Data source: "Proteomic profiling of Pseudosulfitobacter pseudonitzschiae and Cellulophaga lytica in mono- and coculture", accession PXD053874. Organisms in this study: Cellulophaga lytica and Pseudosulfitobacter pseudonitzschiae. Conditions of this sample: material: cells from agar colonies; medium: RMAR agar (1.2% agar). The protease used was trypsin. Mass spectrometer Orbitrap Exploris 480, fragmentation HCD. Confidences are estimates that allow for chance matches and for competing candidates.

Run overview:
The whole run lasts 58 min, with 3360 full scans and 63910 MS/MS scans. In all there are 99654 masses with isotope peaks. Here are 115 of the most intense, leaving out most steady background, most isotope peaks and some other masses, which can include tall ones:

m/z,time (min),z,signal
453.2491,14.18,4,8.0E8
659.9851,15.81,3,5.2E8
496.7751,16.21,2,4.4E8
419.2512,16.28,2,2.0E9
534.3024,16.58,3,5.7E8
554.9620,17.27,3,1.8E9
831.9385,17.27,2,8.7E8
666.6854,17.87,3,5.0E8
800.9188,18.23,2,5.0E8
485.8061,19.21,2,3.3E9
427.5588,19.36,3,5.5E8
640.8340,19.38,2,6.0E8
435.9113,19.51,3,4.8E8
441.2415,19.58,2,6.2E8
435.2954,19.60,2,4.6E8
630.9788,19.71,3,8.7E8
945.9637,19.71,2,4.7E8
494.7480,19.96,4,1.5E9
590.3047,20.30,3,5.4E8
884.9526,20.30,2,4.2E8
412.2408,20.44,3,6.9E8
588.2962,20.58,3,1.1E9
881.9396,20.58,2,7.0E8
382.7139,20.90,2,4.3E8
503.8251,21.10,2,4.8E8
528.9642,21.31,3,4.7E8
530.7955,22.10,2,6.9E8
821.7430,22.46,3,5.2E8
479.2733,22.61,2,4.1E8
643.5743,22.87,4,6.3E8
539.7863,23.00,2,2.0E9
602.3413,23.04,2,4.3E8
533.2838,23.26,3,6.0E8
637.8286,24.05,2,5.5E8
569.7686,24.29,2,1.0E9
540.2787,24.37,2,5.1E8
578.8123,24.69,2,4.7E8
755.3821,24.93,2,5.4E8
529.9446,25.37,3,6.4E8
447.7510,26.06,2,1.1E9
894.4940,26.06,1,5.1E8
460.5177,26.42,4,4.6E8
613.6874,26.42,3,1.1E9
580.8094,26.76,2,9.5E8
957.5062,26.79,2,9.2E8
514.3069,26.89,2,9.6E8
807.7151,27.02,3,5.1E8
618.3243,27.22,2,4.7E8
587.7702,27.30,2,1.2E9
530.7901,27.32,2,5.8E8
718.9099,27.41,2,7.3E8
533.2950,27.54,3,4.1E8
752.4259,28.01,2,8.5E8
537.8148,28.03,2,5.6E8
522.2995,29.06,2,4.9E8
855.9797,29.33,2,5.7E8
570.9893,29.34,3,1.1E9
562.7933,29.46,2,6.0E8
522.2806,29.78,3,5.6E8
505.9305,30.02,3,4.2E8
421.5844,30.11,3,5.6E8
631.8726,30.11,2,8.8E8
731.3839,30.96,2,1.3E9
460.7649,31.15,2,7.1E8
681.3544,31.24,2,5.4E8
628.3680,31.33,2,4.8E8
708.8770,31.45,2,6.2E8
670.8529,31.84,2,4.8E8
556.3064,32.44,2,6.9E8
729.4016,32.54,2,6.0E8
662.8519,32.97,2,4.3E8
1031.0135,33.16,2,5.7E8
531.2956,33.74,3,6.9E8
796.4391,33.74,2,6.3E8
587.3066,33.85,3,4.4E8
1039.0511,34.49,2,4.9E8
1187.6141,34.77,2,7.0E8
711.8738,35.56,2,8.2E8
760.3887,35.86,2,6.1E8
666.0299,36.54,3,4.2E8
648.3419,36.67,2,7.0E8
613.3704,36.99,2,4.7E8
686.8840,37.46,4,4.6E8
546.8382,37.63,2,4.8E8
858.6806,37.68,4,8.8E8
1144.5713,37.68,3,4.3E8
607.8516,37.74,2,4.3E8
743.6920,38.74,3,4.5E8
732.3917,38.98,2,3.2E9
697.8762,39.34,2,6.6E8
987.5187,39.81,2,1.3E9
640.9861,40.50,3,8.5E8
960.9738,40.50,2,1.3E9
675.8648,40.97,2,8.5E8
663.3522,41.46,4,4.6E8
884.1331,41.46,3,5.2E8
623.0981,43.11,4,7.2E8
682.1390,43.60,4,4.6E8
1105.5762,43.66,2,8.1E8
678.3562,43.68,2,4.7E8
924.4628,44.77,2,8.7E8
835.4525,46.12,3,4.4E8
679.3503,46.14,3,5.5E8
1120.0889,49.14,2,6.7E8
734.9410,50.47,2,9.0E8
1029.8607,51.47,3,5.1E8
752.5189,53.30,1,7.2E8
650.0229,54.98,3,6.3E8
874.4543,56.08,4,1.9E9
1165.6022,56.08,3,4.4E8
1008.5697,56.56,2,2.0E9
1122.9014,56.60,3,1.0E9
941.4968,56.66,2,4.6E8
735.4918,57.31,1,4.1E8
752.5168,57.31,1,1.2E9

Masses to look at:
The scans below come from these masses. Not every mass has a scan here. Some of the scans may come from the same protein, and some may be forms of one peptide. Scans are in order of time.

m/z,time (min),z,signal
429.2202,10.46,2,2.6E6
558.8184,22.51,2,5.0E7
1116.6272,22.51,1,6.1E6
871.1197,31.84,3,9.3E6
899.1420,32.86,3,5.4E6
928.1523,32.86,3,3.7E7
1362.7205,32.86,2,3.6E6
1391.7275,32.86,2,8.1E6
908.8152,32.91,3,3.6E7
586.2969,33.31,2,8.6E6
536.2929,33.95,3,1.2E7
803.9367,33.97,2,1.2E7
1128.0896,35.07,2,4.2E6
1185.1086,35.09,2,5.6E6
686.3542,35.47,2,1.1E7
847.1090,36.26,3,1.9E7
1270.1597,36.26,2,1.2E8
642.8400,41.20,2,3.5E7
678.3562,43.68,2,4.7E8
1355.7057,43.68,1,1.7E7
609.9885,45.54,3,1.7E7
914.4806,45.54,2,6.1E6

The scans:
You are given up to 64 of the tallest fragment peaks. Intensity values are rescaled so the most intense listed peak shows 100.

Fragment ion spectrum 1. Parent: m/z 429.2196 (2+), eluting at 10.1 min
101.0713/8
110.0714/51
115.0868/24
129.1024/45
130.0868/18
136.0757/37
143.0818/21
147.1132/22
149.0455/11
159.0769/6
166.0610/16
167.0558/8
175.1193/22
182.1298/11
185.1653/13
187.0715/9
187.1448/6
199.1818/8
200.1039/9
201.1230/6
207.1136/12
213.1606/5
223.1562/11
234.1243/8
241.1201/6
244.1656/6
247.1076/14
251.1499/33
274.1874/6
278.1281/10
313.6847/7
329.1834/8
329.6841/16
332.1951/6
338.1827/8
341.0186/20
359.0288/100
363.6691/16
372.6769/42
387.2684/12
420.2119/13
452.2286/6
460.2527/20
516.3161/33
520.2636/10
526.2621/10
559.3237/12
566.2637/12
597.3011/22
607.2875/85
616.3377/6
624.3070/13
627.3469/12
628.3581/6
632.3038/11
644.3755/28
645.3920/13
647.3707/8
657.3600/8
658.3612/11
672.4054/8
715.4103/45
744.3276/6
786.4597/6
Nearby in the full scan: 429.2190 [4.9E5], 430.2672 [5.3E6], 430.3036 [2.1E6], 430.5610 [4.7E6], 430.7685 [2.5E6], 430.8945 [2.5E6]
Putative peptide: no peptide assigned

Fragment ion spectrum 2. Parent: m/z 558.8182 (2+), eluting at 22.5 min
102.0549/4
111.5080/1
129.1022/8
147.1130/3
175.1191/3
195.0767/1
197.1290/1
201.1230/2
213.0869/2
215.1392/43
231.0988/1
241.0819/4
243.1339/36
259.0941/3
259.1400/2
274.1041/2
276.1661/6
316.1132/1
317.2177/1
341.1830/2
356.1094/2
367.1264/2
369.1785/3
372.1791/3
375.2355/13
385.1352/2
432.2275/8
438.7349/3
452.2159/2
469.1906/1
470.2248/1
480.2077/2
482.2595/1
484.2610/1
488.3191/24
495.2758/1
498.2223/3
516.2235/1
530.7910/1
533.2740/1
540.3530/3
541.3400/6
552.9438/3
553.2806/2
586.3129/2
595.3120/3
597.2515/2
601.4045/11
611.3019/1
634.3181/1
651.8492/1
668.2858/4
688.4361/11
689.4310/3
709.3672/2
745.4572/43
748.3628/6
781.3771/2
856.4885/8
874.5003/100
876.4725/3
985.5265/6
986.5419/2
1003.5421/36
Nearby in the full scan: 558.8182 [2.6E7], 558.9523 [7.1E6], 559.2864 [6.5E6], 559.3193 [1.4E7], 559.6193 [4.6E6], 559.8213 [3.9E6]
Putative peptide: IEEGSIIVTR (prob. 99%)
Ion assignments:
imm E: 102.0549
y1: 175.1191
int. SI: 201.1230
a2: 215.1392
int. EE-CO: 231.0988
int. EE-H2O: 241.0819
b2: 243.1339
int. EE: 259.0941
y2-NH3: 259.1400
int. EGS: 274.1041
y2: 276.1661
int. EEG: 316.1132
b3: 372.1791
y3: 375.2355
y4: 488.3191
b5-H2O: 498.2223
y5: 601.4045
b6-H2O: 611.3019
y6: 688.4361
y7: 745.4572
y8-H2O: 856.4885
y8: 874.5003
y9-H2O: 985.5265
y9: 1003.5421

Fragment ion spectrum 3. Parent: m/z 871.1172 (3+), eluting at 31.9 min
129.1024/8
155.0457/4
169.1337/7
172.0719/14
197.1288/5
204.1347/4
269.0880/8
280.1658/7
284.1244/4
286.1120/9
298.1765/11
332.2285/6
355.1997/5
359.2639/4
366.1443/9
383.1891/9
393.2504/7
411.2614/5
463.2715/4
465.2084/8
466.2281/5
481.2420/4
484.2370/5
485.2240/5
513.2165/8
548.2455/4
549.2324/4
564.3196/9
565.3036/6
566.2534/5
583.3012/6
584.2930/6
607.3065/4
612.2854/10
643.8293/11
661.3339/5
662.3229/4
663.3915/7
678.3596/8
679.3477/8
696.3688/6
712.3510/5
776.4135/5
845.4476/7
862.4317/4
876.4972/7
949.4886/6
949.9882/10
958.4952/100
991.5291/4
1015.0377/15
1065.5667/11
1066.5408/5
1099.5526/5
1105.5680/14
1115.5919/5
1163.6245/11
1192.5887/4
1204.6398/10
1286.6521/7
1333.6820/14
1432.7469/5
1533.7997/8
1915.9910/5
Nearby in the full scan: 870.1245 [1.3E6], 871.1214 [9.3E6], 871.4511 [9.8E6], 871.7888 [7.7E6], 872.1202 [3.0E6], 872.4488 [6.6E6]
Putative peptide: GNNPVTIPEGVTVEVNDNVVTMKGK (prob. 99%)
Ion assignments:
y1-H2O: 129.1024
b2-NH3: 155.0457
int. PV-CO: 169.1337
b2: 172.0719
int. PV: 197.1288
y2: 204.1347
b3-NH3: 269.0880
int. PVT-H2O: 280.1658
int. PEG: 284.1244
b3: 286.1120
int. PVT: 298.1765
y3: 332.2285
b4-NH3: 366.1443
int. PVTI: 411.2614
y4: 463.2715
b5-NH3: 465.2084
y5: 564.3196
b6-NH3: 566.2534
y6: 663.3915
b7-H2O: 678.3596
b7-NH3: 679.3477
b7: 696.3688
y16²⁺: 845.4476
y8: 876.4972
y18-H2O²⁺: 949.4886
y18-NH3²⁺: 949.9882
y18²⁺: 958.4952
y9: 991.5291
y19²⁺: 1015.0377
y20²⁺: 1065.5667
y10: 1105.5680
y22²⁺: 1163.6245
y11: 1204.6398
y12: 1333.6820
y13: 1432.7469
y14: 1533.7997
y18: 1915.9910

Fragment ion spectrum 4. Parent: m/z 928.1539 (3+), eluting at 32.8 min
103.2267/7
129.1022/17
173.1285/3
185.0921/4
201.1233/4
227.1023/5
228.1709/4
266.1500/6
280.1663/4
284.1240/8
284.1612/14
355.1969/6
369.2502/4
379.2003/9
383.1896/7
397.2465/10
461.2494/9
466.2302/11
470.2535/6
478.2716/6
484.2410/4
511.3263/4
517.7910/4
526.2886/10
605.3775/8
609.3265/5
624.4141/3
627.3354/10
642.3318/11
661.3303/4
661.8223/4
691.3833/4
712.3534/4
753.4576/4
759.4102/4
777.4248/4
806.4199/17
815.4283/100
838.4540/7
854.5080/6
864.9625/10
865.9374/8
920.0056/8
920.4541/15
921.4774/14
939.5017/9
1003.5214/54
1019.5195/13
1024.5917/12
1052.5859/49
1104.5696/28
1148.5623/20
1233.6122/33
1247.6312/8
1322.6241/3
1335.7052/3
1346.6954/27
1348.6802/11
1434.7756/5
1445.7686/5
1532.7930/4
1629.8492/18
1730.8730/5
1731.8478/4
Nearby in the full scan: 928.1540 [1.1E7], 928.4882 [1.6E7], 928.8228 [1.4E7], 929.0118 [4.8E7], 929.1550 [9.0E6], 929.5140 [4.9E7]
Putative peptide: SRIGNNPVTIPEGVTVEVNDNVVTMK (prob. 99%)
Ion assignments:
y1-H2O: 129.1022
y5-H2O²⁺: 280.1663
int. PEG: 284.1240
y3: 379.2003
b9²⁺: 470.2535
y4: 478.2716
int. PEGVT: 484.2410
b10-H2O²⁺: 517.7910
b6: 642.3318
y6: 691.3833
b15-H2O²⁺: 759.4102
b8: 838.4540
y16²⁺: 865.9374
y8: 920.4541
b9: 939.5017
y9: 1019.5195
a10: 1024.5917
b10: 1052.5859
y10: 1148.5623
y11: 1247.6312
b13: 1335.7052
y12: 1348.6802
b14: 1434.7756
y16: 1730.8730
Probable co-eluting peptide: KVPSVIETPEGDFIGIR (2+, m/z 929.01): b2 228.1709, b5 511.3263, y5 605.3775, y7 777.4248, y9 1003.5214, y10 1104.5696, y11 1233.6122, y12 1346.6954, y13 1445.7686, y14 1532.7930, y15 1629.8492

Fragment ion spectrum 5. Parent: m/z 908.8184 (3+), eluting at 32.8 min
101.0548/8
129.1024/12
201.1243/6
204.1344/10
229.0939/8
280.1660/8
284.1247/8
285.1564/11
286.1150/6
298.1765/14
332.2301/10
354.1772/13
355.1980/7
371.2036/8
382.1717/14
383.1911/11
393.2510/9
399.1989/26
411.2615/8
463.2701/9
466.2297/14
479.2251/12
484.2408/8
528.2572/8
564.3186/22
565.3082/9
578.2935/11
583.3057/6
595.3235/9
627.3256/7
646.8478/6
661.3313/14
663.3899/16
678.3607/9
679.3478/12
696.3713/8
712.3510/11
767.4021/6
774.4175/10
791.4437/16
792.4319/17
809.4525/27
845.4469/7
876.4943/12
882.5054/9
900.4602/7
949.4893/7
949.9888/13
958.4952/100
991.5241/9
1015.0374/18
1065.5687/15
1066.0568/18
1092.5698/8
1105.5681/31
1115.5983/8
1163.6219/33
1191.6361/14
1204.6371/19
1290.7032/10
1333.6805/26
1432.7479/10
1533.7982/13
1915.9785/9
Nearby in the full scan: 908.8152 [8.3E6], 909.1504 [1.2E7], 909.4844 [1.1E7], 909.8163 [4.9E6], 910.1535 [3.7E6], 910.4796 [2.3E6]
Relative to scan 3, the neutral mass is about 113.10 Da heavier. Recurring here: that scan's y13, y14, y16²⁺, y18, y18²⁺, y19²⁺, y20²⁺ and y22²⁺.
Putative peptide: IGNNPVTIPEGVTVEVNDNVVTMKGK (prob. 99%)
Ion assignments:
y1-H2O: 129.1024
int. VT: 201.1243
y2: 204.1344
int. NN: 229.0939
int. PVT-H2O: 280.1660
int. PEG: 284.1247
b3: 285.1564
int. GNN: 286.1150
int. PVT: 298.1765
y3: 332.2301
a4: 371.2036
b4-NH3: 382.1717
int. PEGV: 383.1911
b4: 399.1989
int. PVTI: 411.2615
y4: 463.2701
b5-NH3: 479.2251
int. PEGVT: 484.2408
y5: 564.3186
b6-NH3: 578.2935
int. PEGVTV: 583.3057
b6: 595.3235
y6: 663.3899
b7-H2O: 678.3607
b7-NH3: 679.3478
b7: 696.3713
y14²⁺: 767.4021
b8-H2O: 791.4437
b8-NH3: 792.4319
b8: 809.4525
y16²⁺: 845.4469
y8: 876.4943
y18-H2O²⁺: 949.4893
y18-NH3²⁺: 949.9888
y18²⁺: 958.4952
y9: 991.5241
y19²⁺: 1015.0374
y20²⁺: 1065.5687
b11: 1092.5698
y10: 1105.5681
y22²⁺: 1163.6219
b12: 1191.6361
y11: 1204.6371
y12: 1333.6805
y13: 1432.7479
y14: 1533.7982
y18: 1915.9785

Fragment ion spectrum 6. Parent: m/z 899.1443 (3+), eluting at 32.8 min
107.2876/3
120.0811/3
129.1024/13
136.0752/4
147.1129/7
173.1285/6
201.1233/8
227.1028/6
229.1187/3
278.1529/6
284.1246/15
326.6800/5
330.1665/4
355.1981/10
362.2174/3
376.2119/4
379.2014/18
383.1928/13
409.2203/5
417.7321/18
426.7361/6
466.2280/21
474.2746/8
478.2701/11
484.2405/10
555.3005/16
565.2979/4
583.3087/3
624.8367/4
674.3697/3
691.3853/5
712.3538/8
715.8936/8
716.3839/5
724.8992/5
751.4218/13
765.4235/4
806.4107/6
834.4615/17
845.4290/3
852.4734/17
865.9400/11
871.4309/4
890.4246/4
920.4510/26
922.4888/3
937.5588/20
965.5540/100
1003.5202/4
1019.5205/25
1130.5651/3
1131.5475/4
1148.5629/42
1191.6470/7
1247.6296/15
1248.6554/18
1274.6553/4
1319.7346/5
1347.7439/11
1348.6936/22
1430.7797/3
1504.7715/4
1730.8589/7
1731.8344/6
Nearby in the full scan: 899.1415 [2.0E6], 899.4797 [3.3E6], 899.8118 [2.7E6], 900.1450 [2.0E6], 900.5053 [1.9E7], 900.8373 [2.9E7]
Compared with scan 4, the neutral mass is about 87.03 Da lighter. The two peak together, so the shorter may have broken off the longer in the ion source. Recurring here: that scan's y6, y8, y9, y10, y11, y12, y16 and y16²⁺. Moved by the same mass, divided by the ion's charge: scan 4's b6 to 555.3005 (b5 here), b8 to 751.4218 (b7 here), b9 to 852.4734 (b8 here), b9²⁺ to 426.7361 (b8²⁺ here), b10 to 965.5540 (b9 here).
Putative peptide: RIGNNPVTIPEGVTVEVNDNVVTMK (prob. 99%)
Ion assignments:
y1-H2O: 129.1024
y1: 147.1129
int. VT-CO: 173.1285
int. VT: 201.1233
int. PE: 227.1028
int. VE: 229.1187
y2: 278.1529
int. PEG: 284.1246
b6²⁺: 326.6800
int. TVE: 330.1665
b7²⁺: 376.2119
y3: 379.2014
int. PEGV: 383.1928
b8-H2O²⁺: 417.7321
b8²⁺: 426.7361
b9-H2O²⁺: 474.2746
y4: 478.2701
int. PEGVT: 484.2405
b5: 555.3005
int. PEGVTV: 583.3087
b12²⁺: 624.8367
b13²⁺: 674.3697
y6: 691.3853
b14-H2O²⁺: 715.8936
b14-NH3²⁺: 716.3839
b14²⁺: 724.8992
b7: 751.4218
b15-H2O²⁺: 765.4235
y7: 806.4107
b8-H2O: 834.4615
b8: 852.4734
y16²⁺: 865.9400
y8: 920.4510
y17²⁺: 922.4888
a9: 937.5588
b9: 965.5540
y9: 1019.5205
y10-H2O: 1130.5651
y10-NH3: 1131.5475
y10: 1148.5629
b11: 1191.6470
y11: 1247.6296
b12: 1248.6554
b13: 1347.7439
y12: 1348.6936
b14-H2O: 1430.7797
y14: 1504.7715
y16: 1730.8589

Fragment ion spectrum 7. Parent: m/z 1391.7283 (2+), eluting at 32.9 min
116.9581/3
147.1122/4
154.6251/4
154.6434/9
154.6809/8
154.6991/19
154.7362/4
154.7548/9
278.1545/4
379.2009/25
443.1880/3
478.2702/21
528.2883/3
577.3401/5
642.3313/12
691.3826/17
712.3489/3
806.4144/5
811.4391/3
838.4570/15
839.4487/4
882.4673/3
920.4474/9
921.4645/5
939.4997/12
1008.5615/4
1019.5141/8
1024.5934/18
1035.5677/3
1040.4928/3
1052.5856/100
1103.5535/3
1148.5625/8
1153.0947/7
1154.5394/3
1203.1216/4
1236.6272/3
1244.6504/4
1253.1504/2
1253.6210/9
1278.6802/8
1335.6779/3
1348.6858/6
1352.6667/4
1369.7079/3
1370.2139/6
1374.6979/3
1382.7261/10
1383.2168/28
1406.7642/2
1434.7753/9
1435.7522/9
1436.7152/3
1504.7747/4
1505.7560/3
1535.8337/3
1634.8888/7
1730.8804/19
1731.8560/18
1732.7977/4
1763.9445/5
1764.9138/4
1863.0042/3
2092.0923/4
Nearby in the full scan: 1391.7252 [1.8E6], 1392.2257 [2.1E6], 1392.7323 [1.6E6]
Same neutral mass as scan 4, at another charge and at about the same time. Recurring here: scan 4's y3, y4, y6, y8, y9, y10, y12 and y16.
Putative peptide: SRIGNNPVTIPEGVTVEVNDNVVTMK (prob. 99%)
Ion assignments:
y1: 147.1122
y2: 278.1545
y3: 379.2009
int. VNDN: 443.1880
y4: 478.2702
b5: 528.2883
y5: 577.3401
b6: 642.3313
y6: 691.3826
y7: 806.4144
b8: 838.4570
b17²⁺: 882.4673
y8: 920.4474
b9: 939.4997
y9: 1019.5141
a10: 1024.5934
b10-NH3: 1035.5677
b10: 1052.5856
b21²⁺: 1103.5535
y10: 1148.5625
b22²⁺: 1153.0947
b24-NH3²⁺: 1244.6504
b24²⁺: 1253.1504
b12: 1278.6802
y12: 1348.6858
prec-H2O²⁺: 1382.7261
prec-NH3²⁺: 1383.2168
b14: 1434.7753
y14: 1504.7747
b15: 1535.8337
b16: 1634.8888
y16: 1730.8804
b17: 1763.9445
b18: 1863.0042
b20: 2092.0923

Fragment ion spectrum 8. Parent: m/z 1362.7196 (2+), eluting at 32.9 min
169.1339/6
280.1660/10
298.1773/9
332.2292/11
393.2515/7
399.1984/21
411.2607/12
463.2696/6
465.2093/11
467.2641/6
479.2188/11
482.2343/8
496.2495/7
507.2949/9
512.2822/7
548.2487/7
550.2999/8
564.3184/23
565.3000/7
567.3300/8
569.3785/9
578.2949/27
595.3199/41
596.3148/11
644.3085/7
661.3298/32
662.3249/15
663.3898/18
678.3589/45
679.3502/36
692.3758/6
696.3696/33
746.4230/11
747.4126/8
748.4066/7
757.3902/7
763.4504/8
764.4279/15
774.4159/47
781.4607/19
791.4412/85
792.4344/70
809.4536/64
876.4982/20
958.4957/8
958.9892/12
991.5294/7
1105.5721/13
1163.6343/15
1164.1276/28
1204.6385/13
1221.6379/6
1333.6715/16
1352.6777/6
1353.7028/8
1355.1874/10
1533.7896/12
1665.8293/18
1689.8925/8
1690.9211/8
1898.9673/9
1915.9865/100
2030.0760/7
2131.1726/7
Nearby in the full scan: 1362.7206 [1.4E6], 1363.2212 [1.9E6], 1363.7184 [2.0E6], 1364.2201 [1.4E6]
Same neutral mass as scan 5, at another charge and at about the same time. Shared peaks include that scan's y9, y10, y11, y12, y14, y18, y18²⁺ and y22²⁺.
Putative peptide: IGNNPVTIPEGVTVEVNDNVVTMKGK (prob. 99%)
Ion assignments:
int. PVT-H2O: 280.1660
int. PVT: 298.1773
y3: 332.2292
b4: 399.1984
int. PVTI: 411.2607
y4: 463.2696
b5-NH3: 479.2188
b5: 496.2495
y5: 564.3184
a6: 567.3300
b6-NH3: 578.2949
b6: 595.3199
y6: 663.3898
b7-H2O: 678.3589
b7-NH3: 679.3502
b7: 696.3696
a8: 781.4607
b8-H2O: 791.4412
b8-NH3: 792.4344
b8: 809.4536
y8: 876.4982
y18²⁺: 958.4957
y18²⁺ M+1: 958.9892
y9: 991.5294
y10: 1105.5721
y22²⁺: 1163.6343
y22²⁺ M+1: 1164.1276
y11: 1204.6385
y12: 1333.6715
prec-H2O²⁺: 1353.7028
y14: 1533.7896
y16: 1689.8925
y18-NH3: 1898.9673
y18: 1915.9865

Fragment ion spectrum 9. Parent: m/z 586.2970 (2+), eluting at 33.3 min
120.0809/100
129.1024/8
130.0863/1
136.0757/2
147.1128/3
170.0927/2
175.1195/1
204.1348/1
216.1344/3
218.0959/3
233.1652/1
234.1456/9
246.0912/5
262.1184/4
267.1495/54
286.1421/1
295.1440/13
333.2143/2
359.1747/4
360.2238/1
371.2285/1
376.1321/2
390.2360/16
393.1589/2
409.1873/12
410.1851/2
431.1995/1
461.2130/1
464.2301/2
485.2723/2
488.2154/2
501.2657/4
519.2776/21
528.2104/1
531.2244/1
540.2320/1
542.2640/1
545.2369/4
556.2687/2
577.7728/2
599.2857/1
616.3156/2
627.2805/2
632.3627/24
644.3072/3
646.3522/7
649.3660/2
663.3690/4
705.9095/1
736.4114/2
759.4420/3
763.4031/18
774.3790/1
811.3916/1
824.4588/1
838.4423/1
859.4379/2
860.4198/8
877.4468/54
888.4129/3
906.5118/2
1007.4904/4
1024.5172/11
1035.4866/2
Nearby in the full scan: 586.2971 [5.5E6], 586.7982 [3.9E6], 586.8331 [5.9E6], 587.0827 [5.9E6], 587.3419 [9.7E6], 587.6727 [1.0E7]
Putative peptide: FFNMIEGVSK (prob. 99%)
Ion assignments:
imm F: 120.0809
y1-H2O: 129.1024
y1-NH3: 130.0863
y1: 147.1128
y2-H2O: 216.1344
int. NM-CO: 218.0959
y2: 234.1456
int. NM: 246.0912
int. FN: 262.1184
a2: 267.1495
int. EGV: 286.1421
b2: 295.1440
y3: 333.2143
int. NMI: 359.1747
y4: 390.2360
int. FNM: 393.1589
b3: 409.1873
int. MIEG: 431.1995
int. NMIE: 488.2154
y5-H2O: 501.2657
y5: 519.2776
b4: 540.2320
y6: 632.3627
y7: 763.4031
y8-H2O: 859.4379
y8-NH3: 860.4198
y8: 877.4468
y9-NH3: 1007.4904
y9: 1024.5172

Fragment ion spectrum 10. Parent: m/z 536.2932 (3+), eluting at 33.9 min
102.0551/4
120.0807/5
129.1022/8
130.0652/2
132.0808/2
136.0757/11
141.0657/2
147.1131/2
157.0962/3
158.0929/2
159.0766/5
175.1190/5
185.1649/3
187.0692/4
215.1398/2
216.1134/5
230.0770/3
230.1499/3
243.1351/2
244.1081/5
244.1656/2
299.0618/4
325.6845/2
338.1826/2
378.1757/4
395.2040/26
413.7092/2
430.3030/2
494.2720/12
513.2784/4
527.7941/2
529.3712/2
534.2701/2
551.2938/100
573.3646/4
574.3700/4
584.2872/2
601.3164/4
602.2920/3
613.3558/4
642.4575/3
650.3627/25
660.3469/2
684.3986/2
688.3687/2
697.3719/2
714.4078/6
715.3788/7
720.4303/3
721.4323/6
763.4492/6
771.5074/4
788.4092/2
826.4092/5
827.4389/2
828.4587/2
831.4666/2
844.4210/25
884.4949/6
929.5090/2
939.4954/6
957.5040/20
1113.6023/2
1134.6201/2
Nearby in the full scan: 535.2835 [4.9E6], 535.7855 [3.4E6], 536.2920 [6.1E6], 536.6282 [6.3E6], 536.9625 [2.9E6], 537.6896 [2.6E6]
Putative peptide: GWTKELELVGVGYR (prob. 99%)
Ion assignments:
imm E: 102.0551
int. VG-CO: 129.1022
imm Y: 136.0757
int. VG: 157.0962
y1-NH3: 158.0929
y1: 175.1190
int. EL-CO: 215.1398
a2: 216.1134
int. TK: 230.1499
int. EL: 243.1351
b2: 244.1081
y6²⁺: 325.6845
y2: 338.1826
y3-NH3: 378.1757
y3: 395.2040
b7-H2O²⁺: 413.7092
y4: 494.2720
y5-NH3: 534.2701
y5: 551.2938
b5-H2O: 584.2872
b5: 602.2920
y6: 650.3627
b6-H2O: 697.3719
b6: 715.3788
y7: 763.4492
b7-H2O: 826.4092
b7: 844.4210
a8: 929.5090
b8-H2O: 939.4954
b8: 957.5040
b10: 1113.6023
y10: 1134.6201
Probable co-eluting peptide: RNEIFQMAMLEPK (3+, m/z 536.28): y1 147.1131, y2 244.1656, b4 513.2784, b5 660.3469, y6 688.3687, b6 788.4092

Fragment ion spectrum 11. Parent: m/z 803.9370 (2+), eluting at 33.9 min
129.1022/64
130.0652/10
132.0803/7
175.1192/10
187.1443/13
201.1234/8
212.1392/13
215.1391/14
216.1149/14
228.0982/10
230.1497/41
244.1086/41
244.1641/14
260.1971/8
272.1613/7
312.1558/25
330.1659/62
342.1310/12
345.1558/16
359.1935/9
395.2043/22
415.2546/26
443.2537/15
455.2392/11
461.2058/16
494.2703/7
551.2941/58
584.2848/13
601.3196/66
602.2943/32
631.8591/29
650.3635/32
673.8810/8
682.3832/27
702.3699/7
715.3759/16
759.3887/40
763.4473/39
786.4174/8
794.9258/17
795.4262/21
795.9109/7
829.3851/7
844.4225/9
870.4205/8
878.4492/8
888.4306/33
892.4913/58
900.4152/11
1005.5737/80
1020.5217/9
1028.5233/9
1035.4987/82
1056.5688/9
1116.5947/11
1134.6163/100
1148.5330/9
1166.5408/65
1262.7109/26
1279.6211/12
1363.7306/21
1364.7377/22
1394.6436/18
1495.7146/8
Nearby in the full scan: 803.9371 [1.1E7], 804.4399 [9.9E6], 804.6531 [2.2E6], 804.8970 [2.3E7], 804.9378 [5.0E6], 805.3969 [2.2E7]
The same neutral mass as scan 10, in a different charge state and at about the same time. The peaks in common include that scan's b7, y1, y3, y4, y5, y6, y7 and y10.
Putative peptide: GWTKELELVGVGYR (prob. 99%)
Ion assignments:
y1: 175.1192
int. TK-H2O: 212.1392
a2: 216.1149
int. TK: 230.1497
b2: 244.1086
b3: 345.1558
int. TKE: 359.1935
y3: 395.2043
b4-H2O: 455.2392
y4: 494.2703
y5: 551.2941
b5-H2O: 584.2848
b5: 602.2943
y11²⁺: 631.8591
y6: 650.3635
y12²⁺: 682.3832
b6: 715.3759
y7: 763.4473
prec-H2O²⁺: 794.9258
prec-NH3²⁺: 795.4262
b7: 844.4225
y8: 892.4913
y9: 1005.5737
b9: 1056.5688
y10: 1134.6163
y11: 1262.7109
Probable co-eluting peptide: ITDIMFEGTPEDLK (2+, m/z 804.90): b2 215.1391, y2 260.1971, b3 330.1659, b4 443.2537, y5 601.3196, y6 702.3699, y7 759.3887, y8 888.4306, y9 1035.4987, y10 1166.5408, y11 1279.6211, y12 1394.6436

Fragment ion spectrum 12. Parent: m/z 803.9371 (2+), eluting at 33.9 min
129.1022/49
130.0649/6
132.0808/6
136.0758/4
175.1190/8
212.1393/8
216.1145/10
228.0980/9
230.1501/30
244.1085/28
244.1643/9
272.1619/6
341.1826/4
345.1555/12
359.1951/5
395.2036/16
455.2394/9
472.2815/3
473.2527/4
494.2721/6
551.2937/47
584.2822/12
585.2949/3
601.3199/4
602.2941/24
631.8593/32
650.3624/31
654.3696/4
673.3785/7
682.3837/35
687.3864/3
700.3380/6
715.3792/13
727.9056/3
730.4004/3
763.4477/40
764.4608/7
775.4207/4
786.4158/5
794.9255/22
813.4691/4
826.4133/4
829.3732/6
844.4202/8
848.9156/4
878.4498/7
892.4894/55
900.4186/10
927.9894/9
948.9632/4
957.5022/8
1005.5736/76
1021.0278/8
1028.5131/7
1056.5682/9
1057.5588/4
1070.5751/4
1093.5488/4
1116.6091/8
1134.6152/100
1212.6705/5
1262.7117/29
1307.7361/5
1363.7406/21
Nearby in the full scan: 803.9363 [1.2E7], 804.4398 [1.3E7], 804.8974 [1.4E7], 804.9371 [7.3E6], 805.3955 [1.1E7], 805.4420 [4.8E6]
The same precursor as scan 11 and at about the same time. Recurring here: that scan's y6, y7, y8, y9, y10, y11, y11²⁺ and y12²⁺.
Putative peptide: GWTKELELVGVGYR (prob. 99%)
Ion assignments:
imm Y: 136.0758
y1: 175.1190
int. TK-H2O: 212.1393
a2: 216.1145
int. TK: 230.1501
b2: 244.1085
int. TKE-H2O: 341.1826
b3: 345.1555
int. TKE: 359.1951
y3: 395.2036
b4-H2O: 455.2394
b4: 473.2527
y4: 494.2721
y5: 551.2937
b5-H2O: 584.2822
b5: 602.2941
y11²⁺: 631.8593
y6: 650.3624
y12-H2O²⁺: 673.3785
y12²⁺: 682.3837
a6: 687.3864
b6: 715.3792
y7: 763.4477
y13²⁺: 775.4207
prec-H2O²⁺: 794.9255
b7-H2O: 826.4133
b7: 844.4202
y8: 892.4894
b8: 957.5022
y9: 1005.5736
b9: 1056.5682
y10-H2O: 1116.6091
y10: 1134.6152
b11: 1212.6705
y11: 1262.7117

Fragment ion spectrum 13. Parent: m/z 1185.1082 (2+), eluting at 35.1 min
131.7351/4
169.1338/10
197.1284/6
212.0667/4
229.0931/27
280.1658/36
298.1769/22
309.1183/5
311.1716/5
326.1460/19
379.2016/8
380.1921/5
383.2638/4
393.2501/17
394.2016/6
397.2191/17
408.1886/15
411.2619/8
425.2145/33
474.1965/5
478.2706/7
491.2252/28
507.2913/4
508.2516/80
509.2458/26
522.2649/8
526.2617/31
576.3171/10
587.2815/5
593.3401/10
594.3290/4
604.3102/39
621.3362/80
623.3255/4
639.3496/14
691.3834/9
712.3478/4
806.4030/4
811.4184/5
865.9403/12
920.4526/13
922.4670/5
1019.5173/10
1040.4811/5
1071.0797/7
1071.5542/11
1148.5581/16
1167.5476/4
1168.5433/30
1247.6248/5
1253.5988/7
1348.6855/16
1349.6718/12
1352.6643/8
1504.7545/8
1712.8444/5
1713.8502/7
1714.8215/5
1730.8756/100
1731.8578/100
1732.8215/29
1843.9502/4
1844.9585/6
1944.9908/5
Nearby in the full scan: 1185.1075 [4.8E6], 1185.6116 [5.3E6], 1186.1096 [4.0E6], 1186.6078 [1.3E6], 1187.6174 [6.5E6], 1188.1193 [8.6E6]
Relative to scan 6, this peptide measures about 326.21 Da lighter. Shared peaks include that scan's y8, y9, y10, y11, y12, y14, y16 and y16²⁺. Moved by the same mass: that scan's b5 to 229.0931 (b2 here), b7 to 425.2145 (b4 here), b8 to 526.2617 (b5 here), b9 to 639.3496 (b6 here), b12 to 922.4670 (b9 here).
Putative peptide: NNPVTIPEGVTVEVNDNVVTMK (prob. 99%)
Ion assignments:
int. PV-CO: 169.1338
int. PV: 197.1284
b2-NH3: 212.0667
b2: 229.0931
int. PVT-H2O: 280.1658
int. PVT: 298.1769
b3-NH3: 309.1183
int. NPV: 311.1716
b3: 326.1460
y3: 379.2016
a4: 397.2191
b4-NH3: 408.1886
int. PVTI: 411.2619
b4: 425.2145
y4: 478.2706
b5-H2O: 508.2516
b5: 526.2617
b6-H2O: 621.3362
b6: 639.3496
y6: 691.3834
y7: 806.4030
y16²⁺: 865.9403
y8: 920.4526
b9: 922.4670
y9: 1019.5173
y20²⁺: 1071.0797
y10: 1148.5581
y11: 1247.6248
y12: 1348.6855
y14: 1504.7545
y16-H2O: 1712.8444
y16-NH3: 1713.8502
y16: 1730.8756
y17: 1843.9502
y17 M+1: 1844.9585
y18: 1944.9908

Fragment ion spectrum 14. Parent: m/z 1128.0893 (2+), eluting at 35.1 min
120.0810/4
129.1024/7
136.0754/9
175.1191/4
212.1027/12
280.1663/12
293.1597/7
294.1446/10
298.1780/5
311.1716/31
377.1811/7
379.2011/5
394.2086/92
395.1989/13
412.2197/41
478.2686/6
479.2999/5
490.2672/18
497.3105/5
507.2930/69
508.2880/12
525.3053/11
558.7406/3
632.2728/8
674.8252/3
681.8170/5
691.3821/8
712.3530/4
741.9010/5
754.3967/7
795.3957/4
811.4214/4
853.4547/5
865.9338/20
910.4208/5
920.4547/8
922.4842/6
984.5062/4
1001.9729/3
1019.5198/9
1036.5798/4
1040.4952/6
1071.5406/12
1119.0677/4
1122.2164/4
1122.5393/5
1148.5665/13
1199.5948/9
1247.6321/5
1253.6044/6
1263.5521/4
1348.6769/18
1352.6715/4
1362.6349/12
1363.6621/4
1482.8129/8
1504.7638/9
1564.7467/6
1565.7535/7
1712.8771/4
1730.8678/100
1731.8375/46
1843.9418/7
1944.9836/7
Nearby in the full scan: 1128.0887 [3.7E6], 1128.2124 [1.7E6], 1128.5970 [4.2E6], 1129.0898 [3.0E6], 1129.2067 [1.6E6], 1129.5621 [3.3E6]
Relative to scan 13, this peptide measures about 114.04 Da lighter. The two peak together, so the shorter may have broken off the longer in the ion source. The peaks in common include scan 13's y10, y11, y12, y14, y16, y16²⁺, y17 and y18. Shifted by that mass: scan 13's b3 to 212.1027 (b2 here), b4 to 311.1716 (b3 here), b5 to 412.2197 (b4 here), b6 to 525.3053 (b5 here).
Putative peptide: NPVTIPEGVTVEVNDNVVTMK (prob. 99%)
Ion assignments:
y1-H2O: 129.1024
b2: 212.1027
int. PVT-H2O: 280.1663
b3-H2O: 293.1597
b3-NH3: 294.1446
int. PVT: 298.1780
b3: 311.1716
y3: 379.2011
b4-H2O: 394.2086
b4-NH3: 395.1989
b4: 412.2197
y4: 478.2686
a5: 497.3105
b5-H2O: 507.2930
b5: 525.3053
y6: 691.3821
y16²⁺: 865.9338
y8: 920.4547
y17²⁺: 922.4842
y9: 1019.5198
prec-H2O²⁺: 1119.0677
y10: 1148.5665
y11: 1247.6321
y12: 1348.6769
y14: 1504.7638
y16-H2O: 1712.8771
y16: 1730.8678
y17: 1843.9418
y18: 1944.9836

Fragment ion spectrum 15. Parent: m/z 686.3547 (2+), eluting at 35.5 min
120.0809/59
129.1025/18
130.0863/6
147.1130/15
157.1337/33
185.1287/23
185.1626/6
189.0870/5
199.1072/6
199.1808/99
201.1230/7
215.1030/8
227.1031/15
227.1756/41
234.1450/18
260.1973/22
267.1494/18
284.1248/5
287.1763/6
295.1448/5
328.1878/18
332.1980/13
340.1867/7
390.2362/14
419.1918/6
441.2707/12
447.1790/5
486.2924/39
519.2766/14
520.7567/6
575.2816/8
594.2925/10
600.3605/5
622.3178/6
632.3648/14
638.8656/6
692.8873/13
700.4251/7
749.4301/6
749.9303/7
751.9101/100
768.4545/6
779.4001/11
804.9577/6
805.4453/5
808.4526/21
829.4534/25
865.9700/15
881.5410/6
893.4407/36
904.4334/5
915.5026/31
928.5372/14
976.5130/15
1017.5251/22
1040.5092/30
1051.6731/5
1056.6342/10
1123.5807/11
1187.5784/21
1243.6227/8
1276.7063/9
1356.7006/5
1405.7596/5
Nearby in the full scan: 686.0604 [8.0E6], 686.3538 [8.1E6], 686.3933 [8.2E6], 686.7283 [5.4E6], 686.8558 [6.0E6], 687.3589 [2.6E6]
Against scan 9, the neutral mass is about 200.12 Da heavier. Shared peaks include scan 9's y1, y2, y4, y5 and y6.
Putative peptide: ALFFNM(+15.99)IEGVSK (prob. 99%)
Ion assignments:
imm F: 120.0809
y1-H2O: 129.1025
y1-NH3: 130.0863
y1: 147.1130
a2: 157.1337
b2: 185.1287
y2: 234.1450
b3: 332.1980
y4: 390.2362
y5: 519.2766
y9²⁺: 520.7567
y10²⁺: 594.2925
y6: 632.3648
y7: 779.4001
y8: 893.4407
y9-CH4SO: 976.5130
y9: 1040.5092
y10-CH4SO: 1123.5807
y10: 1187.5784
Probable co-eluting peptide: IIVDIPEGYKVETLPEIK (3+, m/z 686.06): b2 227.1756, y2 260.1973, b4 441.2707, y4 486.2924, y6 700.4251, y8 928.5372, y9 1056.6342, y12 1405.7596

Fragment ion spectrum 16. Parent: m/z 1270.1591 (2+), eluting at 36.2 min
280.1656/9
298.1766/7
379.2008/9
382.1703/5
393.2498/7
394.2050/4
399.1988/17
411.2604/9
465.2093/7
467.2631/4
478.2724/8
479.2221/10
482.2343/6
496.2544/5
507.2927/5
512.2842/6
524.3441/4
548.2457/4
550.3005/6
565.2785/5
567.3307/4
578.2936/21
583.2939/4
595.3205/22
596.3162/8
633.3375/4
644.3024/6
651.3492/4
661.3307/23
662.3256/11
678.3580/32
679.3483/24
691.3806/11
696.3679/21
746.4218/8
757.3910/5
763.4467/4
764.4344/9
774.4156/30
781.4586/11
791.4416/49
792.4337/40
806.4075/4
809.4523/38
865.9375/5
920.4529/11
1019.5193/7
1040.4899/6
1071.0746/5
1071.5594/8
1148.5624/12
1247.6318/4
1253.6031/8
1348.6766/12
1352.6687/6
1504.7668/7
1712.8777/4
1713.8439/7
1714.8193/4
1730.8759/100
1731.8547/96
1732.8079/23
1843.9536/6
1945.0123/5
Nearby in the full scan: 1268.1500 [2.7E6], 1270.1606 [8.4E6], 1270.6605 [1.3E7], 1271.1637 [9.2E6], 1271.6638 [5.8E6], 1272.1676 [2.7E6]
Against scan 6, the neutral mass is about 156.11 Da lighter. The peaks in common include that scan's y8, y9, y10, y11, y12, y14, y16 and y16²⁺. Moved by the same mass: that scan's b5 to 399.1988 (b4 here), b7 to 595.3205 (b6 here), b8 to 696.3679 (b7 here), b9 to 809.4523 (b8 here).
Putative peptide: IGNNPVTIPEGVTVEVNDNVVTMK (prob. 99%)
Ion assignments:
int. PVT-H2O: 280.1656
int. PVT: 298.1766
y3: 379.2008
b4-NH3: 382.1703
b4: 399.1988
int. PVTI: 411.2604
y4: 478.2724
b5-NH3: 479.2221
b5: 496.2544
b6-NH3: 578.2936
b6: 595.3205
b7-H2O: 678.3580
b7-NH3: 679.3483
y6: 691.3806
b7: 696.3679
a8: 781.4586
b8-H2O: 791.4416
b8-NH3: 792.4337
y7: 806.4075
b8: 809.4523
y16²⁺: 865.9375
y8: 920.4529
y9: 1019.5193
y10: 1148.5624
y11: 1247.6318
y12: 1348.6766
y14: 1504.7668
y16-NH3: 1713.8439
y16: 1730.8759
y17: 1843.9536
y18: 1945.0123

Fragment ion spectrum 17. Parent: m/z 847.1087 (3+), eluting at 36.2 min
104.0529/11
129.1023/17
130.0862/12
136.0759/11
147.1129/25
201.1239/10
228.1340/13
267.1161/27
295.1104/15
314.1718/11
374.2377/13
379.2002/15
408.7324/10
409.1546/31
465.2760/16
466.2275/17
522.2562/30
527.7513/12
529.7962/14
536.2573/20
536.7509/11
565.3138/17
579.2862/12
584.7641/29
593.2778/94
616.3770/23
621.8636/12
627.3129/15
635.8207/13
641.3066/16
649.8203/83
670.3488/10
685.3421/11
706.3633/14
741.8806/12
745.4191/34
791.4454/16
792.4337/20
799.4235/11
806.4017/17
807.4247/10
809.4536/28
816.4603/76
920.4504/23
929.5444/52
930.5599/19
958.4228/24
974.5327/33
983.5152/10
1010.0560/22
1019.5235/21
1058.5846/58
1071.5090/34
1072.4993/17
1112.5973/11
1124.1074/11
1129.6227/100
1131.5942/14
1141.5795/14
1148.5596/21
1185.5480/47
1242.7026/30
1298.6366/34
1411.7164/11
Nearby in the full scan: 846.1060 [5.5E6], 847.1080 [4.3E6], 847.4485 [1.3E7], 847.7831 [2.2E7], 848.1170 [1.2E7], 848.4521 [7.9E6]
The same neutral mass as scan 16, in a different charge state and at about the same time. Recurring here: that scan's b8, y3, y7, y8, y9 and y10.
Putative peptide: IGNNPVTIPEGVTVEVNDNVVTMK (prob. 90%)
Ion assignments:
imm M: 104.0529
y1-H2O: 129.1023
y1-NH3: 130.0862
y1: 147.1129
y3: 379.2002
b8-H2O: 791.4454
b8-NH3: 792.4337
y7: 806.4017
b8: 809.4536
y8: 920.4504
y9: 1019.5235
y10: 1148.5596

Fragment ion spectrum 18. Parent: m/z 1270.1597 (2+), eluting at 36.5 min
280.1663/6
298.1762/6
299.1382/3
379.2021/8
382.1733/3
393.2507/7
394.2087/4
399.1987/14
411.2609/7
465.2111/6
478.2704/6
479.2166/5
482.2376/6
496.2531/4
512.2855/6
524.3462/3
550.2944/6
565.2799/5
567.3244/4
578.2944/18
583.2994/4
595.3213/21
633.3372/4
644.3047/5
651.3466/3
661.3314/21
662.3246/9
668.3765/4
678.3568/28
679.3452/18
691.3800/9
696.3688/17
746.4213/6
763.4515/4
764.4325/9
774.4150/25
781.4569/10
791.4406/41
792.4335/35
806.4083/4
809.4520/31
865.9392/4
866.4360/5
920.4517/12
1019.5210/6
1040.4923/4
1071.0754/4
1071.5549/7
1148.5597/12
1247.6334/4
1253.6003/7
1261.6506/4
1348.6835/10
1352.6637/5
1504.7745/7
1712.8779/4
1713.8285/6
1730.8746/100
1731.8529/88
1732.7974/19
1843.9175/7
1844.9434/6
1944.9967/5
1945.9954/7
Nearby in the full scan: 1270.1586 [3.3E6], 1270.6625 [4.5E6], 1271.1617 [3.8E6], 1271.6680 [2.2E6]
The same neutral mass as scan 17, in a different charge state and at about the same time. The peaks in common include that scan's b8, y3, y7, y8, y9 and y10.
Putative peptide: IGNNPVTIPEGVTVEVNDNVVTMK (prob. 99%)
Ion assignments:
int. PVT-H2O: 280.1663
int. PVT: 298.1762
y3: 379.2021
b4-NH3: 382.1733
b4: 399.1987
int. PVTI: 411.2609
y4: 478.2704
b5: 496.2531
a6: 567.3244
b6-NH3: 578.2944
b6: 595.3213
a7: 668.3765
b7-H2O: 678.3568
b7-NH3: 679.3452
y6: 691.3800
b7: 696.3688
a8: 781.4569
b8-H2O: 791.4406
b8-NH3: 792.4335
y7: 806.4083
b8: 809.4520
y16²⁺: 865.9392
y16²⁺ M+1: 866.4360
y8: 920.4517
y9: 1019.5210
y10: 1148.5597
y11: 1247.6334
prec-NH3²⁺: 1261.6506
y12: 1348.6835
y14: 1504.7745
y16-NH3: 1713.8285
y16: 1730.8746
y18: 1944.9967
y18 M+1: 1945.9954

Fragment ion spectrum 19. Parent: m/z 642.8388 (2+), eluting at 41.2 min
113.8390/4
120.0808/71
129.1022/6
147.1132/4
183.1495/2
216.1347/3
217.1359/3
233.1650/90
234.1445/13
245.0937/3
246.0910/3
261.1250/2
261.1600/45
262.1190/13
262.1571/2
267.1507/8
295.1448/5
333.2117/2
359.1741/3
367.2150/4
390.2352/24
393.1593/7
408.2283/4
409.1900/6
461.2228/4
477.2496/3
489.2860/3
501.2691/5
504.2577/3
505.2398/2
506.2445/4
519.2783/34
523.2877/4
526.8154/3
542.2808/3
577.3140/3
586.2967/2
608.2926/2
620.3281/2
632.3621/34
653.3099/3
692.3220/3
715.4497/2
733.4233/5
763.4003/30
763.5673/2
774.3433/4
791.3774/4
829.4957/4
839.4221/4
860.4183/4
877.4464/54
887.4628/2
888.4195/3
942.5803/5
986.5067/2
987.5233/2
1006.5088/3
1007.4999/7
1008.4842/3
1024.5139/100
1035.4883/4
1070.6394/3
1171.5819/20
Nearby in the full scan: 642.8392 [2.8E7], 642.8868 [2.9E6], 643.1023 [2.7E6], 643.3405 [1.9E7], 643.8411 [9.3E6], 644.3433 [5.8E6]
Against scan 9, this peptide measures about 113.08 Da heavier. Shared peaks include scan 9's y2, y3, y4, y5, y6, y7, y8 and y9. Moved by the same mass: that scan's b2 to 408.2283 (b3 here), b4 to 653.3099 (b5 here).
Putative peptide: LFFNMIEGVSK (prob. 99%)
Ion assignments:
imm F: 120.0808
y1-H2O: 129.1022
y1: 147.1132
y2-H2O: 216.1347
a2: 233.1650
y2: 234.1445
int. NM: 246.0910
b2: 261.1600
int. FN: 262.1190
int. FF-CO: 267.1507
int. FF: 295.1448
y3: 333.2117
int. NMI: 359.1741
y4: 390.2352
int. FNM: 393.1593
b3: 408.2283
int. FFN: 409.1900
y5-H2O: 501.2691
b4-H2O: 504.2577
b4-NH3: 505.2398
int. FNMI: 506.2445
y5: 519.2783
y10²⁺: 586.2967
y6: 632.3621
b5: 653.3099
y7: 763.4003
y8-NH3: 860.4183
y8: 877.4464
y9-H2O: 1006.5088
y9: 1024.5139
y10: 1171.5819

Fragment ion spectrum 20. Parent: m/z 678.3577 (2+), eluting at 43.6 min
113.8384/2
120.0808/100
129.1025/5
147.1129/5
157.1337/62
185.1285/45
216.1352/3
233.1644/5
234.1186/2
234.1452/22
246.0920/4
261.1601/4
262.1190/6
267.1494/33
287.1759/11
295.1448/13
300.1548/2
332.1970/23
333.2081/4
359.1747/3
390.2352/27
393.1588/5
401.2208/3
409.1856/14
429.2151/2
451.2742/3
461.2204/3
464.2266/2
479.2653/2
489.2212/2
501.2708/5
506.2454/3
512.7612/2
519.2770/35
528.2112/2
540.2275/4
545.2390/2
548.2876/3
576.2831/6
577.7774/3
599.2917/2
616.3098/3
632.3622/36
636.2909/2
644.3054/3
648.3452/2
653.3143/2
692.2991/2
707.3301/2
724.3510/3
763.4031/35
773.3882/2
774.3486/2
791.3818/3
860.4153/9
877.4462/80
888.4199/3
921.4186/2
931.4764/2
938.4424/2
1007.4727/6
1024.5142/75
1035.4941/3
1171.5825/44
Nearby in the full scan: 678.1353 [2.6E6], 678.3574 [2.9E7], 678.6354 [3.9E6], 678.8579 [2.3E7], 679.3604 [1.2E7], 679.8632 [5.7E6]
Relative to scan 15, this peptide measures about 15.99 Da lighter. The peaks in common include that scan's b2, b3, y1, y2, y4, y5 and y6. Moved by the same mass, divided by the ion's charge: scan 15's y7 to 763.4031, y8 to 877.4462, y9 to 1024.5142, y9²⁺ to 512.7612, y10 to 1171.5825.
Putative peptide: ALFFNMIEGVSK (prob. 99%)
Ion assignments:
imm F: 120.0808
y1-H2O: 129.1025
y1: 147.1129
a2: 157.1337
b2: 185.1285
y2-H2O: 216.1352
int. LF-CO: 233.1644
y2: 234.1452
int. NM: 246.0920
int. LF: 261.1601
int. FN: 262.1190
int. FF-CO: 267.1494
int. FF: 295.1448
int. IEG: 300.1548
b3: 332.1970
int. NMI: 359.1747
y4: 390.2352
int. FNM: 393.1588
int. FFN: 409.1856
a4: 451.2742
b4: 479.2653
y5-H2O: 501.2708
int. FNMI: 506.2454
y9²⁺: 512.7612
y5: 519.2770
int. FFNM: 540.2275
b5-NH3: 576.2831
y10-NH3²⁺: 577.7774
y6: 632.3622
b6: 724.3510
y7: 763.4031
y8-NH3: 860.4153
y8: 877.4462
y9: 1024.5142
y10: 1171.5825

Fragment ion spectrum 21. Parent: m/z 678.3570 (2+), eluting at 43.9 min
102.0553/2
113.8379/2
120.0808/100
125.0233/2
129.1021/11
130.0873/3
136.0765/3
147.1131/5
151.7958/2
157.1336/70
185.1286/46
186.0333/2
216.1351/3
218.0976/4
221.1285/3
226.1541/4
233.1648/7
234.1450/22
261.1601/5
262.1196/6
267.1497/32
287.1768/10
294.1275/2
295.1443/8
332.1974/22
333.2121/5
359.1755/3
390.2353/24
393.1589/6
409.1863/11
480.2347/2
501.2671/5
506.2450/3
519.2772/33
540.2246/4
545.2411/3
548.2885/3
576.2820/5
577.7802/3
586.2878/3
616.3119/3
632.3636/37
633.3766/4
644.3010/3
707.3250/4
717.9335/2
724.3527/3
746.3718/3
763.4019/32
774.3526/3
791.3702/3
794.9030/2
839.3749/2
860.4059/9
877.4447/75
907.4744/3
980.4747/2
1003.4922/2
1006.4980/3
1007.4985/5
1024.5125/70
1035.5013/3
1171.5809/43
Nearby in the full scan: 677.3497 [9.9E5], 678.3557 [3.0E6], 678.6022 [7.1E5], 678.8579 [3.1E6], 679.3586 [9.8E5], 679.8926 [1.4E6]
Same precursor as scan 20 and at about the same time. Shared peaks include scan 20's y2, y4, y5, y6, y7, y8, y9 and y10.
Putative peptide: ALFFNMIEGVSK (prob. 99%)
Ion assignments:
imm E: 102.0553
imm F: 120.0808
y1-H2O: 129.1021
y1-NH3: 130.0873
y1: 147.1131
a2: 157.1336
b2: 185.1286
y2-H2O: 216.1351
int. LF-CO: 233.1648
y2: 234.1450
int. LF: 261.1601
int. FN: 262.1196
int. FF-CO: 267.1497
int. FF: 295.1443
b3: 332.1974
y3: 333.2121
int. NMI: 359.1755
y4: 390.2353
int. FNM: 393.1589
int. FFN: 409.1863
y5-H2O: 501.2671
int. FNMI: 506.2450
y5: 519.2772
int. FFNM: 540.2246
b5-NH3: 576.2820
y10-NH3²⁺: 577.7802
y6: 632.3636
b6-NH3: 707.3250
b6: 724.3527
y7-NH3: 746.3718
y7: 763.4019
y8: 877.4447
y9-H2O: 1006.4980
y9: 1024.5125
y10: 1171.5809

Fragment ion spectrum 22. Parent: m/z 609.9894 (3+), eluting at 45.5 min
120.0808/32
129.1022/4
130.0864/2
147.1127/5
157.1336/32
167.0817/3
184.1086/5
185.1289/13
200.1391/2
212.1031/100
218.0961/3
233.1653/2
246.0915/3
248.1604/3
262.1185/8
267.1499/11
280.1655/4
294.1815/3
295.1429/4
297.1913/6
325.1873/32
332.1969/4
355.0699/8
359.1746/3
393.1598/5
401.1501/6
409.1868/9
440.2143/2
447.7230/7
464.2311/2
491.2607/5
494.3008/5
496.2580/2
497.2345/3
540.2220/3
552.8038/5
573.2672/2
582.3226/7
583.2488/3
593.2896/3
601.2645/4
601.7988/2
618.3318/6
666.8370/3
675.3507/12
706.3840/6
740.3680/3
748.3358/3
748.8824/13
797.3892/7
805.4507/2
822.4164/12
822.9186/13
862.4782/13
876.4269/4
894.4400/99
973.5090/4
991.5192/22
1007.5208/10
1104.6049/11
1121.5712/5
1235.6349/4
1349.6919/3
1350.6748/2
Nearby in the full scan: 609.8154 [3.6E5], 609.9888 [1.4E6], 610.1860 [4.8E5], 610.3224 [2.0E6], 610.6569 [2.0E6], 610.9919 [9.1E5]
Relative to scan 20, the neutral mass is about 472.25 Da heavier. The peaks in common include that scan's b2, b3 and y1. Shifted by that mass: scan 20's y2 to 706.3840 (y6 here), y4 to 862.4782 (y8 here), y5 to 991.5192 (y9 here), y6 to 1104.6049 (y10 here), y7 to 1235.6349 (y11 here).
Putative peptide: ALFFNMIEGVSKGWTK (prob. 99%)
Ion assignments:
imm F: 120.0808
y1-H2O: 129.1022
y1-NH3: 130.0864
y1: 147.1127
a2: 157.1336
b2: 185.1289
y2: 248.1604
b3: 332.1969
int. NMI: 359.1746
int. FNM: 393.1598
int. FFN: 409.1868
y4: 491.2607
y9²⁺: 496.2580
y10²⁺: 552.8038
y11²⁺: 618.3318
y12-NH3²⁺: 666.8370
y12²⁺: 675.3507
y6: 706.3840
y13-NH3²⁺: 740.3680
y13²⁺: 748.8824
y7: 805.4507
y14²⁺: 822.4164
y14²⁺ M+1: 822.9186
y8: 862.4782
y9-H2O: 973.5090
y9: 991.5192
y10: 1104.6049
y11: 1235.6349
y12: 1349.6919

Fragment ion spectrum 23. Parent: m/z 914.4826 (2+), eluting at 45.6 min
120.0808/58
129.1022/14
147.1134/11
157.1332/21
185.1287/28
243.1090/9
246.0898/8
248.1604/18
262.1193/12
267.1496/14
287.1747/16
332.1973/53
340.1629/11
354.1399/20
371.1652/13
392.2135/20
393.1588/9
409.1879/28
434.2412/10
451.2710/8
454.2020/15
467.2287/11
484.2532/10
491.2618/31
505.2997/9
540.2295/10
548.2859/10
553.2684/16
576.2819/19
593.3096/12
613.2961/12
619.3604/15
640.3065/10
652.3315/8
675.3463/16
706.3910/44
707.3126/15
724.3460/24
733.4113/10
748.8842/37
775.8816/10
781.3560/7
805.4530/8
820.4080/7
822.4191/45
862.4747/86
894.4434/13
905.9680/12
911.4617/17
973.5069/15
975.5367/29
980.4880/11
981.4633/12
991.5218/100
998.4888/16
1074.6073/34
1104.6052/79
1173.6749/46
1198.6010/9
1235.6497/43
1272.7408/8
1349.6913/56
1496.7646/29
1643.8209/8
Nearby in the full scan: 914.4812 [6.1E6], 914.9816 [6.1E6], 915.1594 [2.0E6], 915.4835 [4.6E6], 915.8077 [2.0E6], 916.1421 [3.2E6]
Same neutral mass as scan 22, at another charge and at about the same time. Recurring here: scan 22's y8, y9, y10, y11, y12, y12²⁺, y13²⁺ and y14²⁺.
Putative peptide: ALFFNMIEGVSKGWTK (prob. 99%)
Ion assignments:
imm F: 120.0808
y1-H2O: 129.1022
y1: 147.1134
a2: 157.1332
b2: 185.1287
int. NM: 246.0898
y2: 248.1604
int. FN: 262.1193
b3: 332.1973
int. FNM: 393.1588
int. FFN: 409.1879
y3: 434.2412
y4: 491.2618
int. FFNM: 540.2295
b5-NH3: 576.2819
b5: 593.3096
y5: 619.3604
y12²⁺: 675.3463
y6: 706.3910
b6-NH3: 707.3126
b6: 724.3460
y13²⁺: 748.8842
y7: 805.4530
b7-NH3: 820.4080
y14²⁺: 822.4191
y8: 862.4747
prec-NH3²⁺: 905.9680
y9-H2O: 973.5069
y9: 991.5218
y10: 1104.6052
y11: 1235.6497
y12: 1349.6913
y13: 1496.7646
y14: 1643.8209

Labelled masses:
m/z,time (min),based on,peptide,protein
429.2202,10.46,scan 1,unassigned,-
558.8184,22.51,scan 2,IEEGSIIVTR,rplF
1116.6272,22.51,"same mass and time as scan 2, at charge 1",IEEGSIIVTR,rplF
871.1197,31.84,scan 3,GNNPVTIPEGVTVEVNDNVVTMKGK,rplF
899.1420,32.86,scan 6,RIGNNPVTIPEGVTVEVNDNVVTMK,rplF
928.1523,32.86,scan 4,SRIGNNPVTIPEGVTVEVNDNVVTMK,rplF
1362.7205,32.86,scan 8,IGNNPVTIPEGVTVEVNDNVVTMKGK,rplF
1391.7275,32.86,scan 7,SRIGNNPVTIPEGVTVEVNDNVVTMK,rplF
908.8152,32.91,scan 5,IGNNPVTIPEGVTVEVNDNVVTMKGK,rplF
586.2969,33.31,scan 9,FFNMIEGVSK,rplF
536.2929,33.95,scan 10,GWTKELELVGVGYR,rplF
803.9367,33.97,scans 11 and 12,GWTKELELVGVGYR,rplF
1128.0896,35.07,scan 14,NPVTIPEGVTVEVNDNVVTMK,rplF
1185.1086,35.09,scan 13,NNPVTIPEGVTVEVNDNVVTMK,rplF
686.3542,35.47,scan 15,ALFFNM(+15.99)IEGVSK,rplF
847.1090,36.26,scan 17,IGNNPVTIPEGVTVEVNDNVVTMK,rplF
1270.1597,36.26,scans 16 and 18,IGNNPVTIPEGVTVEVNDNVVTMK,rplF
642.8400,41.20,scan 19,LFFNMIEGVSK,rplF
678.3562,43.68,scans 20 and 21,ALFFNMIEGVSK,rplF
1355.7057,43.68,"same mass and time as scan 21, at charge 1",ALFFNMIEGVSK,rplF
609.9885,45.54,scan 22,ALFFNMIEGVSKGWTK,rplF
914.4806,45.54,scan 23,ALFFNMIEGVSKGWTK,rplF

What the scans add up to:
- Scans 2, 3, 4, 5, 6, 7, 8, 9, 10, 11, 12, 13, 14, 15, 16, 17, 18, 19, 20, 21, 22 and 23: 13 peptides of Large ribosomal subunit protein uL6 (rplF, F0RF07). These scans cover residues 2-29, 44-53 and 69-94 of its 180 residues.